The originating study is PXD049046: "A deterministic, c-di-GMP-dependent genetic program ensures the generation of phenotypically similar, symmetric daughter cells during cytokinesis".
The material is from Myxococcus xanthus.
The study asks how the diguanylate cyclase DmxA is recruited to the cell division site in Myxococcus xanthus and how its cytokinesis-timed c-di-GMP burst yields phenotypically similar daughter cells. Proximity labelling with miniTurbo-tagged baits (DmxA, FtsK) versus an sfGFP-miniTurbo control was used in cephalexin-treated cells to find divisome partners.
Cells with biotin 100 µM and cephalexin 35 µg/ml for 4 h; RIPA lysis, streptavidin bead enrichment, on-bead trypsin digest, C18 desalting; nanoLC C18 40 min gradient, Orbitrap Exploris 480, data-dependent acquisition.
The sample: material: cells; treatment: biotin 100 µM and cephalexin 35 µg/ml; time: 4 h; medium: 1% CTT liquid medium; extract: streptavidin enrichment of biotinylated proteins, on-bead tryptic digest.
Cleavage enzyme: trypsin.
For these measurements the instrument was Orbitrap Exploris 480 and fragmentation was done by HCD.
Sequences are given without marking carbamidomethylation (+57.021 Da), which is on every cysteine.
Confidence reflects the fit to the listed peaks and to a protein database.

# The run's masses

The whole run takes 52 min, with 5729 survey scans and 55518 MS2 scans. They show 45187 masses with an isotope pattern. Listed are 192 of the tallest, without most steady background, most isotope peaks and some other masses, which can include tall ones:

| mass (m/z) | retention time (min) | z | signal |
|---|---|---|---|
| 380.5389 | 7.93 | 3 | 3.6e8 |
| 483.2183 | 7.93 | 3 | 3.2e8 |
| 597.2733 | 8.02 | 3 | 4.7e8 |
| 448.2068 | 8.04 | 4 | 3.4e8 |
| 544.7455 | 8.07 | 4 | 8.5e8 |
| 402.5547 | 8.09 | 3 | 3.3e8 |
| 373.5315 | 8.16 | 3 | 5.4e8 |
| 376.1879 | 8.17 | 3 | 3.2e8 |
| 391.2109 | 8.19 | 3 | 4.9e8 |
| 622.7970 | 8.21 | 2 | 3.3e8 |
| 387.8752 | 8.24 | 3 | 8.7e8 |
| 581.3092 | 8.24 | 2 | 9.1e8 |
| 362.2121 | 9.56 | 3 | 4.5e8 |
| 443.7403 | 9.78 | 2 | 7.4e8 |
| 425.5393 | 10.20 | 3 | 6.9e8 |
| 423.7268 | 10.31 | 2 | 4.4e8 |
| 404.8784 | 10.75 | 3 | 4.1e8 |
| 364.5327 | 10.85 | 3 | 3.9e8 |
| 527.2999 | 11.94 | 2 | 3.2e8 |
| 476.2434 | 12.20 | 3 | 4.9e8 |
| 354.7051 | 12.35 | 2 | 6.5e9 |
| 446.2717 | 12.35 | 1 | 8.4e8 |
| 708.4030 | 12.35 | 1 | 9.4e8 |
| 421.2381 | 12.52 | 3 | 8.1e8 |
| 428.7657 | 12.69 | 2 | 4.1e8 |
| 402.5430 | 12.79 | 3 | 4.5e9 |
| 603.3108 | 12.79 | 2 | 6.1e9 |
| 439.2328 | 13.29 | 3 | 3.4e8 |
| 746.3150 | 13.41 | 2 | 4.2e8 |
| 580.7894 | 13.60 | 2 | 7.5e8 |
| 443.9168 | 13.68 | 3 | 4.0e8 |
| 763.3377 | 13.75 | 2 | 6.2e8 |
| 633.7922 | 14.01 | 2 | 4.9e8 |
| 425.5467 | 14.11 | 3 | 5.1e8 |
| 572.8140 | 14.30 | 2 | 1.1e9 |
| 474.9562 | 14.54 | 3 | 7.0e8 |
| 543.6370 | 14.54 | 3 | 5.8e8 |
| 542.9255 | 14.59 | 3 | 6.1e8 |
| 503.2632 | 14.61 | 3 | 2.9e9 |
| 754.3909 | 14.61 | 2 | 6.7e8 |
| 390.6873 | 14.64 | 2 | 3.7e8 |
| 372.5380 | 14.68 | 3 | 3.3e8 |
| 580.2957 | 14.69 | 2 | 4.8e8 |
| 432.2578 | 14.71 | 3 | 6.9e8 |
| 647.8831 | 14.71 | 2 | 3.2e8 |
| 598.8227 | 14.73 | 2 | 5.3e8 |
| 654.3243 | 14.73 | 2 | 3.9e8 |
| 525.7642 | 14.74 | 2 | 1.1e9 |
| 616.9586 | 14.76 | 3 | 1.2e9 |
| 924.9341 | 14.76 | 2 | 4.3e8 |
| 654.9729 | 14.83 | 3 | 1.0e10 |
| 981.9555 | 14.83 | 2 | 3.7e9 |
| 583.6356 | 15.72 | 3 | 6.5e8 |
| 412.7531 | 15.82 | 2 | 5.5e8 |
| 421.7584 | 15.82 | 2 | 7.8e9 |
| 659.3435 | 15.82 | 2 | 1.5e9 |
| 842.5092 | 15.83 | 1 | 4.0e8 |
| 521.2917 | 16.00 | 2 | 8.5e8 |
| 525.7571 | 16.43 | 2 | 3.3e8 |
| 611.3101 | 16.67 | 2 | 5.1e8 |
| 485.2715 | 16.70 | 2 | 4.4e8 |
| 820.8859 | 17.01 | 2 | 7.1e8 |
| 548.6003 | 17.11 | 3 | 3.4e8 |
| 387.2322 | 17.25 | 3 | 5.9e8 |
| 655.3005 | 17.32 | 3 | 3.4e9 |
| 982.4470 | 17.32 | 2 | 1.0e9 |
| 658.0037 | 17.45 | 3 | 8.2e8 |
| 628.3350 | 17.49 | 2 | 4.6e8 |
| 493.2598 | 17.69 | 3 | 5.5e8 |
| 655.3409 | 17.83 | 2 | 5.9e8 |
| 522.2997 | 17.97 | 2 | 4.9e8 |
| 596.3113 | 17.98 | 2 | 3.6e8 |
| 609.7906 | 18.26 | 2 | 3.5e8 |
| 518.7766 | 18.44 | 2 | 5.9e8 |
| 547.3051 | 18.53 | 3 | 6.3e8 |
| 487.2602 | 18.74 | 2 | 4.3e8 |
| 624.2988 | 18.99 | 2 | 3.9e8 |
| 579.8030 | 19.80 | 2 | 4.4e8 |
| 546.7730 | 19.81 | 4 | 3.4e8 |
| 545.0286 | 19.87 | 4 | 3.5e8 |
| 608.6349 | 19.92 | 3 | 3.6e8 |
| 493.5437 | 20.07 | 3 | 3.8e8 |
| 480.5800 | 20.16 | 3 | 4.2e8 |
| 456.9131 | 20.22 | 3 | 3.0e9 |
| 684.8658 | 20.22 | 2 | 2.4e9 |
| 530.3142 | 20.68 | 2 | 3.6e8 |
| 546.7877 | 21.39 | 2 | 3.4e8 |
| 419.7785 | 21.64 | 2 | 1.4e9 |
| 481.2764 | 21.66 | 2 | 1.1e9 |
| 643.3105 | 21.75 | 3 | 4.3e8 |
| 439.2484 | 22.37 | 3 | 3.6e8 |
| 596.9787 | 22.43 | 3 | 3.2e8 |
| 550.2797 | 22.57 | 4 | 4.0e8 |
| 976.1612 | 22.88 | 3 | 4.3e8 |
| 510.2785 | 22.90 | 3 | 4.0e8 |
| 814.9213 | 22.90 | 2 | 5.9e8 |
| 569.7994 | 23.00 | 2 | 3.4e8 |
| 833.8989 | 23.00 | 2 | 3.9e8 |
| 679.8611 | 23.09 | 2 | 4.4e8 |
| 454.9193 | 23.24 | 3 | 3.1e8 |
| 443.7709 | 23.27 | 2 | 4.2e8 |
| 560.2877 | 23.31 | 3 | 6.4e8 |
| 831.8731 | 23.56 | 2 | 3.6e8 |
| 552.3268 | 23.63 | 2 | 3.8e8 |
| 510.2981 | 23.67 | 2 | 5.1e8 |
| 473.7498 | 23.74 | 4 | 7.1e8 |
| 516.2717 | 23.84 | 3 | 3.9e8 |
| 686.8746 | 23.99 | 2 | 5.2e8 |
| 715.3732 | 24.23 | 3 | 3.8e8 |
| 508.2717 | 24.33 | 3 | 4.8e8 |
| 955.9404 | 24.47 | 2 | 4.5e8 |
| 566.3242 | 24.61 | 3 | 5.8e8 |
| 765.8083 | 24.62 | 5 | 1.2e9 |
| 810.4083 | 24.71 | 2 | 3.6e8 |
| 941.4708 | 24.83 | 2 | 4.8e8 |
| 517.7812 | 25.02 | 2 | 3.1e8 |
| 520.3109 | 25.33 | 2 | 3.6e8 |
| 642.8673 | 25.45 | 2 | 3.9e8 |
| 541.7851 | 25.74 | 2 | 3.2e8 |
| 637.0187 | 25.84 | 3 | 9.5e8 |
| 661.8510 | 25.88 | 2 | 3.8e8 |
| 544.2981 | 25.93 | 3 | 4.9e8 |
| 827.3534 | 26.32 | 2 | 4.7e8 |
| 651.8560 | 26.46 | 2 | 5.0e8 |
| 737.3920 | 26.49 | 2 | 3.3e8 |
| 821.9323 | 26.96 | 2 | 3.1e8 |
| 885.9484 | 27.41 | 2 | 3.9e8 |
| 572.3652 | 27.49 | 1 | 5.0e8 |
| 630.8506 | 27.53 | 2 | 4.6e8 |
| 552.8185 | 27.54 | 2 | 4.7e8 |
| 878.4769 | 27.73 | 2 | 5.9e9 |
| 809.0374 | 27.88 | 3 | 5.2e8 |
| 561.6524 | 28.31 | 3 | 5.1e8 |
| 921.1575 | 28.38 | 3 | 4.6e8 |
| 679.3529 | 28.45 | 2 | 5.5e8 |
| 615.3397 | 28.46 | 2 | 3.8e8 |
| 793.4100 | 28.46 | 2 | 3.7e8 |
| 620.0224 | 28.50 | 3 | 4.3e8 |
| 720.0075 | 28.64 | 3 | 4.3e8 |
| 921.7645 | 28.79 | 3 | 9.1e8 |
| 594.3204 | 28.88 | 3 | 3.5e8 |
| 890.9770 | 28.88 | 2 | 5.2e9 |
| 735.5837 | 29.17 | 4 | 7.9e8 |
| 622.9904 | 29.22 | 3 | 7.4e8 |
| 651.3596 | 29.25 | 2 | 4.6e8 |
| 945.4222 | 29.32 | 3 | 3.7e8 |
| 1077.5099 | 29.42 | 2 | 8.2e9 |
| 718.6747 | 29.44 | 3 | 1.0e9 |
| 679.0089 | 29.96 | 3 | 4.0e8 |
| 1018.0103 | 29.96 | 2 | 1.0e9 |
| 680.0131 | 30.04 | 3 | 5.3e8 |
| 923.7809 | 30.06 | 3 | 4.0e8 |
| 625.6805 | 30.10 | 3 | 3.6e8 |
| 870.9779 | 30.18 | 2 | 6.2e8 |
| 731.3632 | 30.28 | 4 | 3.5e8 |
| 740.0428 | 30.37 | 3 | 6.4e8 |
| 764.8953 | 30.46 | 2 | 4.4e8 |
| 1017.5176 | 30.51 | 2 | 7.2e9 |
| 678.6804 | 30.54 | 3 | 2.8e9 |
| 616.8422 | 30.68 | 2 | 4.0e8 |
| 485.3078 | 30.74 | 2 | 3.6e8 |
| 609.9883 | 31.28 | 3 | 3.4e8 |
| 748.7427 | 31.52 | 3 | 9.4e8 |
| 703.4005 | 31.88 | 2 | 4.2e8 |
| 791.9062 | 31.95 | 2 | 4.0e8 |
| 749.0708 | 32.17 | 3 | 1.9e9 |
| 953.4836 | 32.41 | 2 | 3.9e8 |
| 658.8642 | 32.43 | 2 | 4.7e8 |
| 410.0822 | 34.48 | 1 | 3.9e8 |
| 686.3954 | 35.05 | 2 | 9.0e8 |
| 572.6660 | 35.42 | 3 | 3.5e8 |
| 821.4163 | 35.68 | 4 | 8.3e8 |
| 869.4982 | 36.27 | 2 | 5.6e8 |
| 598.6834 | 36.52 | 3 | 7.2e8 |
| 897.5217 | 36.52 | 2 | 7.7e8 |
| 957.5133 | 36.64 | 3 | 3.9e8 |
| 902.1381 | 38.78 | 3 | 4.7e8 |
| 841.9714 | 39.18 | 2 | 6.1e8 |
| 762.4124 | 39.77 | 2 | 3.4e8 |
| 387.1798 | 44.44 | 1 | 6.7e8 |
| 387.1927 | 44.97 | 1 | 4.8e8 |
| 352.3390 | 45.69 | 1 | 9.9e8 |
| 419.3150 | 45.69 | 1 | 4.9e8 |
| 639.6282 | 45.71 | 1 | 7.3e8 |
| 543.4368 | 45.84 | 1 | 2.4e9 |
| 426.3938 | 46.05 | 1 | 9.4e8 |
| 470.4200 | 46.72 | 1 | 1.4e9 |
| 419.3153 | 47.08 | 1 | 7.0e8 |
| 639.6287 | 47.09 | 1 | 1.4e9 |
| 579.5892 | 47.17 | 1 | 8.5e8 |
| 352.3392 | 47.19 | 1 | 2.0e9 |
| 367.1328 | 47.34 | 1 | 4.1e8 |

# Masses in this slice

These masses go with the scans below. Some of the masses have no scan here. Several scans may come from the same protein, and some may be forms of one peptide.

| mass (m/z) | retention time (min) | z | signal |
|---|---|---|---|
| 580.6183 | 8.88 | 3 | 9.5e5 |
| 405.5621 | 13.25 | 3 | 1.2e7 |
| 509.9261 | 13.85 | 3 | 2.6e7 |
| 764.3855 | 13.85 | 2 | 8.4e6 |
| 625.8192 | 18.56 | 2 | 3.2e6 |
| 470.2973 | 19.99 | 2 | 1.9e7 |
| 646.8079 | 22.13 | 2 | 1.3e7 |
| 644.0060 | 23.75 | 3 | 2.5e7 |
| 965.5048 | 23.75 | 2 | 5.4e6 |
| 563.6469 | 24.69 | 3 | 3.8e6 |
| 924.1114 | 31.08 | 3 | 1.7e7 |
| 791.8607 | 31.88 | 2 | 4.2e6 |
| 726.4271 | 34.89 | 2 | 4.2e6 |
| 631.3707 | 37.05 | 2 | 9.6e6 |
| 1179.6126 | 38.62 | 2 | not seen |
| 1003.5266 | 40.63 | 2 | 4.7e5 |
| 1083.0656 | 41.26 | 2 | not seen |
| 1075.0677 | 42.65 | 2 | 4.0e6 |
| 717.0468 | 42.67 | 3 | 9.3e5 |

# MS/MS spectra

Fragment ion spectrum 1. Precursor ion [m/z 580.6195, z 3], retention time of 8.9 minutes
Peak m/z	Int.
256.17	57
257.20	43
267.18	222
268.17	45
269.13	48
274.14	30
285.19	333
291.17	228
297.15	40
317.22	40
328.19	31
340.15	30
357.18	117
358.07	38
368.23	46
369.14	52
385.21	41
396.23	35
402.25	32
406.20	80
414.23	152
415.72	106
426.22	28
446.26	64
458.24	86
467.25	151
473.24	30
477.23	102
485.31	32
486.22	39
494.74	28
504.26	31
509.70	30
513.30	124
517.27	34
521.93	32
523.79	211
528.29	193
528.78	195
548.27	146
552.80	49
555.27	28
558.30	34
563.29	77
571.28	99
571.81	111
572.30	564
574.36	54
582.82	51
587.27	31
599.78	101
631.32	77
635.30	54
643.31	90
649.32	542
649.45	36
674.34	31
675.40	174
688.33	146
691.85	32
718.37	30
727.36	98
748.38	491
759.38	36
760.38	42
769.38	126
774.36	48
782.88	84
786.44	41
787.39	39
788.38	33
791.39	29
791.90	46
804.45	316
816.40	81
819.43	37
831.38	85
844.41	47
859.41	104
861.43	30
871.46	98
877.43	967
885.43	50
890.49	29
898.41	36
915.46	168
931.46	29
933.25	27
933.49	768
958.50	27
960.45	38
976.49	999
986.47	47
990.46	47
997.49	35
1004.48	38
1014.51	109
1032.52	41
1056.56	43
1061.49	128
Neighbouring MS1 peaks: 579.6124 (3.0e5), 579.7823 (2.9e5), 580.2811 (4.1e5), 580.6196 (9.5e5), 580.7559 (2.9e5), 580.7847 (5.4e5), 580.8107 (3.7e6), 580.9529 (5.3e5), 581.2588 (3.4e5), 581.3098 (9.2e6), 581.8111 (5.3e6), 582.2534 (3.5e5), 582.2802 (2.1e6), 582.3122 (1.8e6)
Peak identities: 688.33 [y6], 1061.49 [y11], 599.78 [y12^2], 727.36 [y15^2], 782.88 [y16-NH3^2], 816.40 [y8], 631.32 [y5], 635.30 [y13^2], 774.36 [b17-H2O^2], 269.13 [b3-H2O], 986.47 [y10-H2O], 1004.48 [y10], 759.38 [y7], 517.27 [y4], 402.25 [y3], 691.85 [y14^2], 718.37 [b8-H2O], 791.39 [y16^2], 555.27 [b13^2]
Suggested sequence: GTQALAHGSTGAGNDQVR 0.90
Protein: argininosuccinate synthase (argG, Q1D261)
Probably mixed in: GKVEVTAADGSK/2 at m/z 581.31, with 285.19 [b3], 291.17 [y3], 406.20 [y4], 414.23 [b4], 477.23 [y5], 513.30 [b5], 548.27 [y6], 649.32 [y7], 748.38 [y8], 871.46 [b9], 877.43 [y9], 976.49 [y10]

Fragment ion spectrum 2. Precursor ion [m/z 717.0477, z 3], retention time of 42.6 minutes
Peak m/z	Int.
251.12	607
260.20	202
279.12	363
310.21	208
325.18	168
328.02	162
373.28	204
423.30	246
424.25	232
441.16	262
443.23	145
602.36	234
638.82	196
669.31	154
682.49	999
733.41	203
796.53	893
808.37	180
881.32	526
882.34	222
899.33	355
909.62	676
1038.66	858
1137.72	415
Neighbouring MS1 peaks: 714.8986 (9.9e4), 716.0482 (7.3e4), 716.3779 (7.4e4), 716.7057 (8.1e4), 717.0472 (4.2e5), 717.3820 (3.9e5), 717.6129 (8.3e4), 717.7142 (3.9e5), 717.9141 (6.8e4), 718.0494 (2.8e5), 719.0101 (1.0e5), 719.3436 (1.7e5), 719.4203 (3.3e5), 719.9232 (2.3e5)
Peak identities: 682.49 [y6], 796.53 [y7], 1038.66 [y9], 909.62 [y8], 251.12 [a2], 881.32 [b8-H2O], 1137.72 [y10], 279.12 [b2], 899.33 [b8], 423.30 [int PLVI], 424.25 [int NPLV], 310.21 [int PLV], 373.28 [y3], 260.20 [y2]
Suggested sequence: MFMDTDASLVEINPLVILK 0.99
Protein: Succinate--CoA ligase [ADP-forming] subunit beta (sucC, Q1D6I9)

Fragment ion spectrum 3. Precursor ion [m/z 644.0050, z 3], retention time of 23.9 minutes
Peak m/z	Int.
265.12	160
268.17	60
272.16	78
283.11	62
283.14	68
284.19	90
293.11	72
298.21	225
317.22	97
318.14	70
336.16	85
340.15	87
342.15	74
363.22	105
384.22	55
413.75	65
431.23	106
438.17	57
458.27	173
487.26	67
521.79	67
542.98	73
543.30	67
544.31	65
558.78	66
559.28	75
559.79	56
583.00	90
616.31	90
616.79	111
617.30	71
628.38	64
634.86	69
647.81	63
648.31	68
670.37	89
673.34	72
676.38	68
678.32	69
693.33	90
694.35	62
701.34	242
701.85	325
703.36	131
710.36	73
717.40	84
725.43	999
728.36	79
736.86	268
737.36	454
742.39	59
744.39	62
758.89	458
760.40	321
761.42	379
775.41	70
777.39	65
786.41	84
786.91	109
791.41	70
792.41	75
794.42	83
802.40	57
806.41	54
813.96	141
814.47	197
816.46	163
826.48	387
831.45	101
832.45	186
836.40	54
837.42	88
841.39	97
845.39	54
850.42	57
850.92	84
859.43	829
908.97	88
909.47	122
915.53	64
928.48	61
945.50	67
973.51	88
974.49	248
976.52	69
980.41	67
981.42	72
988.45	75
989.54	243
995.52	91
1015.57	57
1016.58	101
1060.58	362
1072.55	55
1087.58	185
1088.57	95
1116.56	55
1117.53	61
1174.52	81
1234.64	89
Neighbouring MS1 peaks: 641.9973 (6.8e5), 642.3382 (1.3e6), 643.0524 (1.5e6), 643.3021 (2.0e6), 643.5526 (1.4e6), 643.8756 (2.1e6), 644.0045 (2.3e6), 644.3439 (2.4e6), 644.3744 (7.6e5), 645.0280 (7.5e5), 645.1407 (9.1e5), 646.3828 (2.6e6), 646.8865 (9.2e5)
Peak identities: 859.43 [y18^2], 758.89 [y15^2], 701.85 [y14-NH3^2], 760.40 [y8], 974.49 [y10], 1087.58 [y11], 703.36 [y7], 909.47 [y19^2 isotope], 1234.64 [y12], 908.97 [y19^2], 850.92 [y18-NH3^2], 710.36 [y14^2], 283.14 [int PAN], 742.39 [y8-H2O], 850.42 [y18-H2O^2], 802.40 [y16^2]
Suggested sequence: LVGGSPANFLDVGGGANKEK 0.99
Protein: Succinate--CoA ligase [ADP-forming] subunit beta (sucC, Q1D6I9)

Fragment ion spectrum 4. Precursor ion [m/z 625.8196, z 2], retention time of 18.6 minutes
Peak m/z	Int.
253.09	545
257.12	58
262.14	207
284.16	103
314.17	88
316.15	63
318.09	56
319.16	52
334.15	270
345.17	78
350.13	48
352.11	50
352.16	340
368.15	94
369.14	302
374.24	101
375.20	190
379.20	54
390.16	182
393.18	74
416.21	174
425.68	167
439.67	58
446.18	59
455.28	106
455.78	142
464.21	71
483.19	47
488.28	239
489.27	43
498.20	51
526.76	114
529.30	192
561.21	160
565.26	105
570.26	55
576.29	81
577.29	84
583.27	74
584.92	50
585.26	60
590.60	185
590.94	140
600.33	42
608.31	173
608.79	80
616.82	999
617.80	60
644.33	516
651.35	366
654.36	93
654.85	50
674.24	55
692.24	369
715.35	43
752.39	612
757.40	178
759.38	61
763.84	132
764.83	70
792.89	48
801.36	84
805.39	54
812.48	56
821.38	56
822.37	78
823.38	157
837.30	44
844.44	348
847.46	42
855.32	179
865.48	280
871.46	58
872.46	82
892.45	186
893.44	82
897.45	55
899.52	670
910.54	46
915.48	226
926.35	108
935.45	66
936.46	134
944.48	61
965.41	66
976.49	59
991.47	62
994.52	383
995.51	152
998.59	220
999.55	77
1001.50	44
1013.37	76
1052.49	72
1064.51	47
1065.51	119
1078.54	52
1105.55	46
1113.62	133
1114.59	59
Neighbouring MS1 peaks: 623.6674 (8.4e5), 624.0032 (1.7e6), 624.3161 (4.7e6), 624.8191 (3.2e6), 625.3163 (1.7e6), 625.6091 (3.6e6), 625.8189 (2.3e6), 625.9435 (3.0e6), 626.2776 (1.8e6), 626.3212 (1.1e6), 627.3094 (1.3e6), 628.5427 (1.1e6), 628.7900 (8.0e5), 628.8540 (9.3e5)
Peak identities: 616.82 [precursor-H2O^2], 752.39 [y6], 994.52 [y8], 651.35 [y5], 369.14 [b3-NH3], 865.48 [y7], 488.28 [y4], 375.20 [y3], 368.15 [b3-H2O], 314.17 [int LAE], 583.27 [b5-NH3], 257.12 [b2], 1105.55 [y9-NH3]
Suggested sequence: QQELTYLAER 0.99
Protein: argininosuccinate synthase (argG, Q1D261)

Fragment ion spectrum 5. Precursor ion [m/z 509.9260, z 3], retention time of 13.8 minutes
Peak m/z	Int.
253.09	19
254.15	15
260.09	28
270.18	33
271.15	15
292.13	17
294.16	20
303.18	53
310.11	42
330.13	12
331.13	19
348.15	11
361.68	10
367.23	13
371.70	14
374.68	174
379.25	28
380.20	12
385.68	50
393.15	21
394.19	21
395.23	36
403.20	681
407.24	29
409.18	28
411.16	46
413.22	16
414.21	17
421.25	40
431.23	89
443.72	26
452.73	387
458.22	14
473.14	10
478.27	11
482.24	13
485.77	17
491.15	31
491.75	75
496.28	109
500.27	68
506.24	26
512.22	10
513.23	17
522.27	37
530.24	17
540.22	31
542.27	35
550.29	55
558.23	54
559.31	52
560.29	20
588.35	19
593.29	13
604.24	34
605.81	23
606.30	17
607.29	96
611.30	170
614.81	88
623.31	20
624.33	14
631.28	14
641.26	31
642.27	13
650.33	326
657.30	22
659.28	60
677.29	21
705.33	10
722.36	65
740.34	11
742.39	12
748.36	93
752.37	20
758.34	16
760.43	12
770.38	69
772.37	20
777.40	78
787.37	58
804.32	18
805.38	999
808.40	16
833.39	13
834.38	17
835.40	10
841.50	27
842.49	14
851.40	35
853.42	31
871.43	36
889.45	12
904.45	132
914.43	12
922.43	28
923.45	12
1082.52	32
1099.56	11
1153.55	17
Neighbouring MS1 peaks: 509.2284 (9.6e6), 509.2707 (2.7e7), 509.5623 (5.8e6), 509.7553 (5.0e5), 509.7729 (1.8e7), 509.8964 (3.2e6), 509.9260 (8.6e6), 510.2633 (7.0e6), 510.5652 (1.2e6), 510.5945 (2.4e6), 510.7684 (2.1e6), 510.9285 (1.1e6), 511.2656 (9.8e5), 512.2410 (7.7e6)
Peak identities: 650.33 [y11^2], 614.81 [y10^2], 550.29 [y9^2], 558.23 [b5], 421.25 [y7^2], 922.43 [b8-H2O], 841.50 [y7], 605.81 [y10-H2O^2], 606.30 [y10-NH3^2], 485.77 [y8^2], 1099.56 [y9]
Suggested sequence: DLAEEEPREIQAK 0.90
Protein: Succinate--CoA ligase [ADP-forming] subunit beta (sucC, Q1D6I9)
Probably mixed in: SGDACIAEYQQAGR/3 at m/z 509.23, with 260.09 [b3], 303.18 [y3], 331.13 [b4], 431.23 [y4], 491.15 [b5], 604.24 [b6], 722.36 [y6], 804.32 [b8], 851.40 [y7]

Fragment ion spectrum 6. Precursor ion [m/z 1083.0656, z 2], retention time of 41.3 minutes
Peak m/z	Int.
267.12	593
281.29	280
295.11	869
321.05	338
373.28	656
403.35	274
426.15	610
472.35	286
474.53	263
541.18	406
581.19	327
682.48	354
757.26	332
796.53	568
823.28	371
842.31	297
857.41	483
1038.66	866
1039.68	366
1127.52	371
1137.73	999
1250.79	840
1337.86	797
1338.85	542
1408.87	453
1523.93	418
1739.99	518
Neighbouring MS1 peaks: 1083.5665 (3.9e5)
Against scan 2, the neutral mass is about 16.00 Da heavier. Shared peaks include that scan's y3, y6, y7, y9 and y10. Moved by the same mass: scan 2's b2 to 295.11.
Peak identities: 1137.73 [y10], 295.11 [b2], 1038.66 [y9], 1250.79 [y11], 1337.86 [y12], 373.28 [y3], 426.15 [b3], 267.12 [a2], 796.53 [y7], 1739.99 [y16], 1408.87 [y13], 1523.93 [y14], 541.18 [b4], 682.48 [y6], 757.26 [b6], 472.35 [y4]
Suggested sequence: M(ox)FMDTDASLVEINPLVILK 0.95
Protein: Succinate--CoA ligase [ADP-forming] subunit beta (sucC, Q1D6I9)

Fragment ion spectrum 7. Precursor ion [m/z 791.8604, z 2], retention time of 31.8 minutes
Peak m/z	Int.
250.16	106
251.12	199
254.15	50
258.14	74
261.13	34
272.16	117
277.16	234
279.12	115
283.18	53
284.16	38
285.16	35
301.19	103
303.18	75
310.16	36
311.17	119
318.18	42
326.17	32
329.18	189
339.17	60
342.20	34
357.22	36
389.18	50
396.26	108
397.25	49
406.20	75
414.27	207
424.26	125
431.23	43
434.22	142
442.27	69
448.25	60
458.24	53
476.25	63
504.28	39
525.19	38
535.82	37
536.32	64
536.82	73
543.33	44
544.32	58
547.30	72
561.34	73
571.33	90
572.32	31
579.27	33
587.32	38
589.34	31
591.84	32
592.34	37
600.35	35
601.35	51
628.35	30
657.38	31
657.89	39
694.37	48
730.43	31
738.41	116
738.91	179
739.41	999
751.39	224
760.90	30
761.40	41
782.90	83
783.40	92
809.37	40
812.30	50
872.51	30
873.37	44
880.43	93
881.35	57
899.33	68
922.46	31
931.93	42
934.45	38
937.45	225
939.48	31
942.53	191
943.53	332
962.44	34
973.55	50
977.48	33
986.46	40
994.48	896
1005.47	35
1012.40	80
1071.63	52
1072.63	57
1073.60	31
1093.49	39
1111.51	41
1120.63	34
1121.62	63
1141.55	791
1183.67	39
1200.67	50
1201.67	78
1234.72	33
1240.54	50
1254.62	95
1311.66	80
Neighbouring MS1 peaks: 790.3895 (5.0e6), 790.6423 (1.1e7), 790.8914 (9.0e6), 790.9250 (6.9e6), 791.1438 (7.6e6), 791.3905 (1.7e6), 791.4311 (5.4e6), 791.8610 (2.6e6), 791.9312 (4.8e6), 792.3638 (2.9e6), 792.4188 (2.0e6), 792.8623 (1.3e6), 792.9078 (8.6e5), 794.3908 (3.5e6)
Peak identities: 251.12 [a2], 279.12 [b2], 1012.40 [b9], 899.33 [b8], 812.30 [b7], 1240.54 [b11], 1093.49 [b10-H2O], 525.19 [b4], 326.17 [y3-NH3], 939.48 [y9-H2O]
Suggested sequence: MFMDTDASLVEINP 0.60; none of these 0.40
Protein: Succinate--CoA ligase [ADP-forming] subunit beta (sucC, Q1D6I9), if the peptide is right

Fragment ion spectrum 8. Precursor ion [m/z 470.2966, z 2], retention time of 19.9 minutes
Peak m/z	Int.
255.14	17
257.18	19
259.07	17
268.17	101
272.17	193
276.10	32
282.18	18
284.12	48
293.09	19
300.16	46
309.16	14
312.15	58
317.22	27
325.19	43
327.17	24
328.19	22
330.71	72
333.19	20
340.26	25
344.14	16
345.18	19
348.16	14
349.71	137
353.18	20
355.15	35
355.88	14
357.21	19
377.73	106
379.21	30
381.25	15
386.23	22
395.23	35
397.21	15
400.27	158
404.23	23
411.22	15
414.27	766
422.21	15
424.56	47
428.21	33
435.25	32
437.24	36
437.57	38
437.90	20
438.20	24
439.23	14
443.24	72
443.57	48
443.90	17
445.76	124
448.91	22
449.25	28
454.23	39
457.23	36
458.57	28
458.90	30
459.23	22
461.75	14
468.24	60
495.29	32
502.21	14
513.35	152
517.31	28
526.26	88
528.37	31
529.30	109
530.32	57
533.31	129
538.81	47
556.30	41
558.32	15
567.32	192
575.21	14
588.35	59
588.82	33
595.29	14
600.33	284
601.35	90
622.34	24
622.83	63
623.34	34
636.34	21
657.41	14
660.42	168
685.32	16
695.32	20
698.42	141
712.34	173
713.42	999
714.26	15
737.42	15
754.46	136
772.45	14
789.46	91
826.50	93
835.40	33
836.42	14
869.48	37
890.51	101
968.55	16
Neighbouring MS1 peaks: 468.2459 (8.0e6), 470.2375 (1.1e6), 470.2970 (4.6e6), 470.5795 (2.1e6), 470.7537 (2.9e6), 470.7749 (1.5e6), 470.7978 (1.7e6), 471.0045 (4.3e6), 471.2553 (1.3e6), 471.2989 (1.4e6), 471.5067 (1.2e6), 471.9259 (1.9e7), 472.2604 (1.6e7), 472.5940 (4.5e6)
Peak identities: 713.42 [y7], 414.27 [y4], 600.33 [y6], 529.30 [y5], 268.17 [int PAV], 826.50 [y8], 284.12 [int ADP], 300.16 [int LAD], 317.22 [y3], 340.26 [b3], 357.21 [y7^2]
Suggested sequence: LILADPAVK 0.99
Protein: Succinate--CoA ligase [ADP-forming] subunit beta (sucC, Q1D6I9)
Probably mixed in: M(ox)QGSVTEFLKPR/3 at m/z 470.25, with 272.17 [y2], 276.10 [b2], 400.27 [y3], 513.35 [y4], 660.42 [y5], 789.46 [y6], 890.51 [y7]

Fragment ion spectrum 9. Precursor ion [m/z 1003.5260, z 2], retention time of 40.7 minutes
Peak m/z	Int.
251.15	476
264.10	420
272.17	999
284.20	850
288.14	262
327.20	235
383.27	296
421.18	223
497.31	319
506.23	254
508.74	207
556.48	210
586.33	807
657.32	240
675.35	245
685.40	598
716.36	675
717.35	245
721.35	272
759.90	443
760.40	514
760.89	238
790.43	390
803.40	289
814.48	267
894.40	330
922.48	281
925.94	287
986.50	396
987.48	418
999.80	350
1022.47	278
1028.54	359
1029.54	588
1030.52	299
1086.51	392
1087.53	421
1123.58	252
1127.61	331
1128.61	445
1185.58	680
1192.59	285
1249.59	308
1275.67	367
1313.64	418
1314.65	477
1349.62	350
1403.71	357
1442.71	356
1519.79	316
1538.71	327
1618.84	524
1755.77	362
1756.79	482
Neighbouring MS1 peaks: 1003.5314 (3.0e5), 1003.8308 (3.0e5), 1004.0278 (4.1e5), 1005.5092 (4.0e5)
Peak identities: 284.20 [b3], 760.40 [b14^2 isotope], 759.90 [b14^2], 497.31 [b5], 1249.59 [y12], 383.27 [b4], 803.40 [y15-H2O^2], 1022.47 [y9], 814.48 [b8]
Suggested sequence: AVLVNIFGGIMKCDVIAEG 0.90
Protein: Succinate--CoA ligase [ADP-forming] subunit beta (sucC, Q1D6I9)

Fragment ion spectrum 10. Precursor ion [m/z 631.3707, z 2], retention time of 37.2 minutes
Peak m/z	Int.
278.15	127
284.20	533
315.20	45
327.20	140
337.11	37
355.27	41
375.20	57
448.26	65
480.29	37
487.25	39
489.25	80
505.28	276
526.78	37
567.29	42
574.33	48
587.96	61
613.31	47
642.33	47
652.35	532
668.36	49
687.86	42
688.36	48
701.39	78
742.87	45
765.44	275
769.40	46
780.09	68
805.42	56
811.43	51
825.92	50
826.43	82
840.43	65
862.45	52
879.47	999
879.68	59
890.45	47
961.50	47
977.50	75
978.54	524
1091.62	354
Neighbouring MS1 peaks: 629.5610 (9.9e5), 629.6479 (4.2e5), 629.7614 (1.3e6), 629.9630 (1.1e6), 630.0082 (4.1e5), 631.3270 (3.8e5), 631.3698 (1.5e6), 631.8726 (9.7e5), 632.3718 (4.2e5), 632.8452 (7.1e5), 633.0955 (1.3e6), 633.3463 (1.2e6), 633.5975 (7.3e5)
Relative to scan 9, this peptide measures about 744.31 Da lighter. The peaks in common include scan 9's b3. Shifted by that mass: that scan's y9 to 278.15 (y2 here), y12 to 505.28 (y5 here).
Peak identities: 879.47 [y8], 284.20 [b3], 652.35 [y6], 978.54 [y9], 1091.62 [y10], 505.28 [y5], 765.44 [y7], 327.20 [int LVN], 278.15 [y2], 448.26 [y4], 375.20 [int NIF], 862.45 [y8-NH3], 480.29 [b5-NH3]
Suggested sequence: AVLVNIFGGIMK 0.99
Protein: Succinate--CoA ligase [ADP-forming] subunit beta (sucC, Q1D6I9)

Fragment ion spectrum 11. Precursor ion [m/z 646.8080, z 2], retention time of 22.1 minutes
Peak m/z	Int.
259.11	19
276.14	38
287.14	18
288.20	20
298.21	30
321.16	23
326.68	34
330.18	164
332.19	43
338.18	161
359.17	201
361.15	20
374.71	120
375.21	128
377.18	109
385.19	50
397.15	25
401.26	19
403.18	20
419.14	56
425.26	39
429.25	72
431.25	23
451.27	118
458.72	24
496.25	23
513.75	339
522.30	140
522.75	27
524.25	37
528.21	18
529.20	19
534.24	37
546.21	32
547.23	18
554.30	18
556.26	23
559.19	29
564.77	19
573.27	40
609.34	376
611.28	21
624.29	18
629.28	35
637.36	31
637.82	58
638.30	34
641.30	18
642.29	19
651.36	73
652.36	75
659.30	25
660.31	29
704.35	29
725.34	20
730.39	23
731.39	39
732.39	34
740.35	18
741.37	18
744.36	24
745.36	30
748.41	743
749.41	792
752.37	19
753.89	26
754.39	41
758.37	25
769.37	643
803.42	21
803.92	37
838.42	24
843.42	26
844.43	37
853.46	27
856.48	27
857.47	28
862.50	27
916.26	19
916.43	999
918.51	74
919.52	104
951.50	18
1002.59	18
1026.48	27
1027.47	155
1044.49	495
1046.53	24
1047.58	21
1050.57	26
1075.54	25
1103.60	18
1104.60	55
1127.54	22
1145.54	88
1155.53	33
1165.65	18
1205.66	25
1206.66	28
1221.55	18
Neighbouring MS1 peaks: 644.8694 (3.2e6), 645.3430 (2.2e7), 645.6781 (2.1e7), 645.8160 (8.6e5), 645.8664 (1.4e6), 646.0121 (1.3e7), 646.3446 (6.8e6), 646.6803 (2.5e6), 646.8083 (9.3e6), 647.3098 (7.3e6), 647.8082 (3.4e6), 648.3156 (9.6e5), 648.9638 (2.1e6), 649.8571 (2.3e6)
Peak identities: 916.43 [y7], 769.37 [y6], 1044.49 [y8], 609.34 [y5], 513.75 [y8-H2O^2], 359.17 [b3-H2O], 338.18 [y2], 1027.47 [y8-NH3], 522.30 [y4], 451.27 [y3], 377.18 [b3], 1145.54 [y9], 385.19 [y6^2], 573.27 [y9^2], 276.14 [int QF], 524.25 [b4], 638.30 [precursor-NH3^2], 522.75 [y8^2], 1026.48 [y8-H2O], 458.72 [y7^2], 321.16 [y2-NH3], 496.25 [a4], 1127.54 [y9-H2O], 564.77 [y9-NH3^2]
Suggested sequence: FTQFCSALYR 0.99
Protein: Succinate--CoA ligase [ADP-forming] subunit beta (sucC, Q1D6I9)
Probably mixed in: VMVVVSDTGQGIPPEHLR/3 at m/z 645.34, with 288.20 [y2], 330.18 [b3], 425.26 [y3], 429.25 [b4], 554.30 [y4], 651.36 [y5], 748.41 [y6], 918.51 [y8], 1103.60 [y10]

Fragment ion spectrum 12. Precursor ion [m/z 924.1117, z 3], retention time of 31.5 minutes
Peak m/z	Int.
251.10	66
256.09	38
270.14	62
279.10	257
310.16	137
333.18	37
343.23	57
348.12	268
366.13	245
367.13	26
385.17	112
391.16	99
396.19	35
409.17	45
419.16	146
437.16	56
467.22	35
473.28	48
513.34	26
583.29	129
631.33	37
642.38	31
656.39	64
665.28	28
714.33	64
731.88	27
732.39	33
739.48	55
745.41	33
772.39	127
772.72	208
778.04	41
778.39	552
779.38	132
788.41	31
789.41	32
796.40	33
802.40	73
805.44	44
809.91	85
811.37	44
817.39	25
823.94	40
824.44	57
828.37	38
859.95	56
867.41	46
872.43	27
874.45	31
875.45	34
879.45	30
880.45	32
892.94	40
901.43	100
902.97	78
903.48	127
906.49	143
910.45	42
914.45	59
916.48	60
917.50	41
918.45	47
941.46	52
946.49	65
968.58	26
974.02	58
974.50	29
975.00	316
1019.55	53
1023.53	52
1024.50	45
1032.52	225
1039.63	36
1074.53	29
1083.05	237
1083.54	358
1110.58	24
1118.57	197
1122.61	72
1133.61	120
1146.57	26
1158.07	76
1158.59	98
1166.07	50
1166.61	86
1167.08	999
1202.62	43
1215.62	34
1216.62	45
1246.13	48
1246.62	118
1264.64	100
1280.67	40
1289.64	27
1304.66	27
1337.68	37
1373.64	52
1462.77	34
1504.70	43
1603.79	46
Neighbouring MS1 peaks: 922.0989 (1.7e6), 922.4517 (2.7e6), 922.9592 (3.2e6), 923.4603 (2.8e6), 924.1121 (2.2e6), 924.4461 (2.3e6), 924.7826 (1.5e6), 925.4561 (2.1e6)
Peak identities: no ion series assigned
Suggested sequence: unidentified

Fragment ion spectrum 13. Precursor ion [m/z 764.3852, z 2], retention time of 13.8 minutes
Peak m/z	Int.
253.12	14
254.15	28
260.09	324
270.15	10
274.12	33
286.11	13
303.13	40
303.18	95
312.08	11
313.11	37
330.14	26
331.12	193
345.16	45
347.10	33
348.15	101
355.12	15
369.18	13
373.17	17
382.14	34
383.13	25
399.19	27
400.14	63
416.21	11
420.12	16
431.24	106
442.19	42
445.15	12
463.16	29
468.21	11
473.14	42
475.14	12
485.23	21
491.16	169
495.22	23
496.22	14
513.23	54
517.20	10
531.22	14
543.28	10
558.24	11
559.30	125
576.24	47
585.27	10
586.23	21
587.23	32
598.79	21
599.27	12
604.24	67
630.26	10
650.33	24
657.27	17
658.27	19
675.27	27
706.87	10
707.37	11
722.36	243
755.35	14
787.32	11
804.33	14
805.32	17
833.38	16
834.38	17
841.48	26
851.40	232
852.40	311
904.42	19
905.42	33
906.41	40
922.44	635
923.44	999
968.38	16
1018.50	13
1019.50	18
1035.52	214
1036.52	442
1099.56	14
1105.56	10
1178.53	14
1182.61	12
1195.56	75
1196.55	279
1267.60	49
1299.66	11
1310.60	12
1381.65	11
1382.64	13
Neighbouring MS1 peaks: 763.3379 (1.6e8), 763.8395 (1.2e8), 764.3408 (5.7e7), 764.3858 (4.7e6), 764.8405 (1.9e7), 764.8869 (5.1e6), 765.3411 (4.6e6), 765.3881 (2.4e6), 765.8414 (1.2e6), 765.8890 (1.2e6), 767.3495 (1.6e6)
Same neutral mass as scan 5, in a different charge state and at about the same time. Recurring here: that scan's b5, y9 and y11^2.
Peak identities: 922.44 [b8-H2O], 841.48 [y7], 650.33 [y11^2], 1099.56 [y9], 1310.60 [b11], 707.37 [y12^2 isotope], 1299.66 [y11], 1381.65 [b12], 558.24 [b5], 706.87 [y12^2]
Suggested sequence: DLAEEEPREIQAK 0.90
Protein: Succinate--CoA ligase [ADP-forming] subunit beta (sucC, Q1D6I9)
Probably mixed in: SGDACIAEYQQAGR/2 at m/z 763.34, with 260.09 [b3], 331.12 [b4], 604.24 [b6], 675.27 [b7]

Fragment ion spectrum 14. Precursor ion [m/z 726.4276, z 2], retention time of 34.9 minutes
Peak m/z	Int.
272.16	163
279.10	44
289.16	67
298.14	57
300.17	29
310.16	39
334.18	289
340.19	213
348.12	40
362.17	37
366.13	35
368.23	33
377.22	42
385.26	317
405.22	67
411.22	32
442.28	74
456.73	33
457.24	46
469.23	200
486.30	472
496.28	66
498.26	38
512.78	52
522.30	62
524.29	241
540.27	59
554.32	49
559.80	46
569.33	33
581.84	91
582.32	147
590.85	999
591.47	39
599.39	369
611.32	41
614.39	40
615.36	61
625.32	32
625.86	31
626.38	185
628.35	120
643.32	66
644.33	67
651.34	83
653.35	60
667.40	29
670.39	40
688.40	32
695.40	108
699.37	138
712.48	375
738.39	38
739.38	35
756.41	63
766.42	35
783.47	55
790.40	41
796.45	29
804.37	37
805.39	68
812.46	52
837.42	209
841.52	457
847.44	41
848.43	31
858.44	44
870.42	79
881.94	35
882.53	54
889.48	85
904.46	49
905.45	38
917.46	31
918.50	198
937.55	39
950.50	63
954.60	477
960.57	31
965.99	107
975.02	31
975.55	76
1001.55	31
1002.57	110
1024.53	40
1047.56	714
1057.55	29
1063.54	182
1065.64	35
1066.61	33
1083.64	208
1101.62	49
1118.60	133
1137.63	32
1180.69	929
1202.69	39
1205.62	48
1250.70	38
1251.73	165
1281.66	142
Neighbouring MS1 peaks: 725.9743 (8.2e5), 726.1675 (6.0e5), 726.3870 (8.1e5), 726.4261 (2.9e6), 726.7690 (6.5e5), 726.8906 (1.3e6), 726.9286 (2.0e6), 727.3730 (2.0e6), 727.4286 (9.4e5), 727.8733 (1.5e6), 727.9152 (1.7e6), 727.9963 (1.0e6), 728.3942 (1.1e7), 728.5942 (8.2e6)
Peak identities: 590.85 [y10^2], 1180.69 [y10], 954.60 [y8], 486.30 [y4], 841.52 [y7], 712.48 [y6], 599.39 [y5], 385.26 [y3], 340.19 [int PEL], 1083.64 [y9], 469.23 [int PELE], 626.38 [y11^2], 1251.73 [y11], 272.16 [b3], 582.32 [int PELEL], 695.40 [int PELELL], 581.84 [y10-H2O^2], 298.14 [int APE], 498.26 [b5], 1065.64 [y9-H2O], 368.23 [y3-NH3], 1066.61 [y9-NH3], 411.22 [int LAPE]
Suggested sequence: SLAPELELLTPIR 0.99
Protein: argininosuccinate synthase (argG, Q1D261)
Probably mixed in: AVYAPIWEAYLR/2 at m/z 726.39, with 334.18 [b3], 405.22 [b4], 522.30 [y4], 837.42 [y6], 1047.56 [y8], 1118.60 [y9], 1281.66 [y10]

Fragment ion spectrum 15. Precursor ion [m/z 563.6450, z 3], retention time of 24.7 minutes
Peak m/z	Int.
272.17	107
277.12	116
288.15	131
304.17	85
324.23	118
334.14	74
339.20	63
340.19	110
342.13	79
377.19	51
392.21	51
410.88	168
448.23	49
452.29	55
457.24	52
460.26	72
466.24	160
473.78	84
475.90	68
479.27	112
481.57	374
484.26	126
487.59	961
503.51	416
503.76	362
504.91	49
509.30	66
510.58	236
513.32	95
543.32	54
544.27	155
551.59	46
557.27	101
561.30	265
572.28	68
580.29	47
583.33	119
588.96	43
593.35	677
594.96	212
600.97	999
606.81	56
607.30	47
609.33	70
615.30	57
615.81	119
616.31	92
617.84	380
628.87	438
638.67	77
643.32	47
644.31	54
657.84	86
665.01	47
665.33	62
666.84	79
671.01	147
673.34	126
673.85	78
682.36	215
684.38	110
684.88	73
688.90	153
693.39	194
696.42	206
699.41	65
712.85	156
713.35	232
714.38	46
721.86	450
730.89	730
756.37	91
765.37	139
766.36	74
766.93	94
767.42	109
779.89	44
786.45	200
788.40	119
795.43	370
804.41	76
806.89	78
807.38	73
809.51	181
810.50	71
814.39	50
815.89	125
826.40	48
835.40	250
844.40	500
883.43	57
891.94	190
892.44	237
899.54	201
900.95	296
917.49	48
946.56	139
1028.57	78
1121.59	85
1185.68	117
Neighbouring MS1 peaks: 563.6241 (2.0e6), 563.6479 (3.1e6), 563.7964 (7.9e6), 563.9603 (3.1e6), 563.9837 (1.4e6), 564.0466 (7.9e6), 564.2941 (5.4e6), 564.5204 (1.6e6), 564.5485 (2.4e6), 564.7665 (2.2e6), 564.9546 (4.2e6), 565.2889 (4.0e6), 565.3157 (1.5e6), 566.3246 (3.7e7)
Peak identities: 593.35 [y11^2], 628.87 [y12^2], 795.43 [y15^2], 696.42 [y6], 693.39 [y13^2], 809.51 [y7], 946.56 [y8], 484.26 [y4], 583.33 [y5], 1185.68 [y11], 684.38 [y13-H2O^2], 766.93 [y14^2], 304.17 [b3], 473.78 [y8^2], 684.88 [y13-NH3^2], 509.30 [y9^2]
Suggested sequence: VGFEAPAAHLLVTAHR 0.99
Protein: argininosuccinate synthase (argG, Q1D261)

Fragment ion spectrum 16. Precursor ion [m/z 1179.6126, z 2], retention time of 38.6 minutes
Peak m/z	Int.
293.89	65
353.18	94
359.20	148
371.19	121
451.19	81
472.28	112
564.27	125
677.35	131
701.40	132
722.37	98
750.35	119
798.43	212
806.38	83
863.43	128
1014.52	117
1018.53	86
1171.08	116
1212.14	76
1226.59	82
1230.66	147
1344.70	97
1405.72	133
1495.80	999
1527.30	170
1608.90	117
Peak identities: 1495.80 [y14], 798.43 [y7], 359.20 [a3], 701.40 [y6], 863.43 [b7], 750.35 [b6], 1608.90 [y15], 1014.52 [y9], 472.28 [y4], 1344.70 [b12]
Suggested sequence: LWSDTFIPASLLTDPTQPDLK 0.90
Protein: Uncharacterized protein (BHS09_22350, A0AAE6G1X5)

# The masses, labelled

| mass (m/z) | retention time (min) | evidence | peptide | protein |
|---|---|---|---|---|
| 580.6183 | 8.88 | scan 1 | GTQALAHGSTGAGNDQVR | argG |
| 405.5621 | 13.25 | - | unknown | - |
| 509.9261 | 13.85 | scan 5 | DLAEEEPREIQAK | sucC |
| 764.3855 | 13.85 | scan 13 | DLAEEEPREIQAK | sucC |
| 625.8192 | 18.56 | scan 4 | QQELTYLAER | argG |
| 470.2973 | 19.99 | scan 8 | LILADPAVK | sucC |
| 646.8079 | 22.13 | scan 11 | FTQFCSALYR | sucC |
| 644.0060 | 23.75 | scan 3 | LVGGSPANFLDVGGGANKEK | sucC |
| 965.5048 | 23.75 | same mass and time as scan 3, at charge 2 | LVGGSPANFLDVGGGANKEK | sucC |
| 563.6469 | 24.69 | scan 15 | VGFEAPAAHLLVTAHR | argG |
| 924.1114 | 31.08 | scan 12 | unknown | - |
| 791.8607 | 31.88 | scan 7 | MFMDTDASLVEINP (uncertain) | sucC, if the peptide is right |
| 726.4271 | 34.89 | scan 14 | SLAPELELLTPIR | argG |
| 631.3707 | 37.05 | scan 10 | AVLVNIFGGIMK | sucC |
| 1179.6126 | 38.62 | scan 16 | LWSDTFIPASLLTDPTQPDLK | Uncharacterized protein (A0AAE6G1X5) |
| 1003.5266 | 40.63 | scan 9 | AVLVNIFGGIMKCDVIAEG | sucC |
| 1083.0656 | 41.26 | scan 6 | M(ox)FMDTDASLVEINPLVILK | sucC |
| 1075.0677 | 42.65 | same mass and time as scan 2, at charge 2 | MFMDTDASLVEINPLVILK | sucC |
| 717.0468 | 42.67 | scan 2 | MFMDTDASLVEINPLVILK | sucC |

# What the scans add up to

- Scans 1, 4, 14 and 15: 4 peptides of argininosuccinate synthase (argG, Q1D261). These scans cover residues 112-129, 136-148, 155-164 and 269-284 of its 396 residues.
- Scans 2, 3, 5, 6, 8, 9, 10, 11 and 13: 7 peptides of Succinate--CoA ligase [ADP-forming] subunit beta (sucC, Q1D6I9). These scans cover residues 177-205, 234-246, 278-297 and 304-331 of its 386 residues. Scan 7 may belong here too.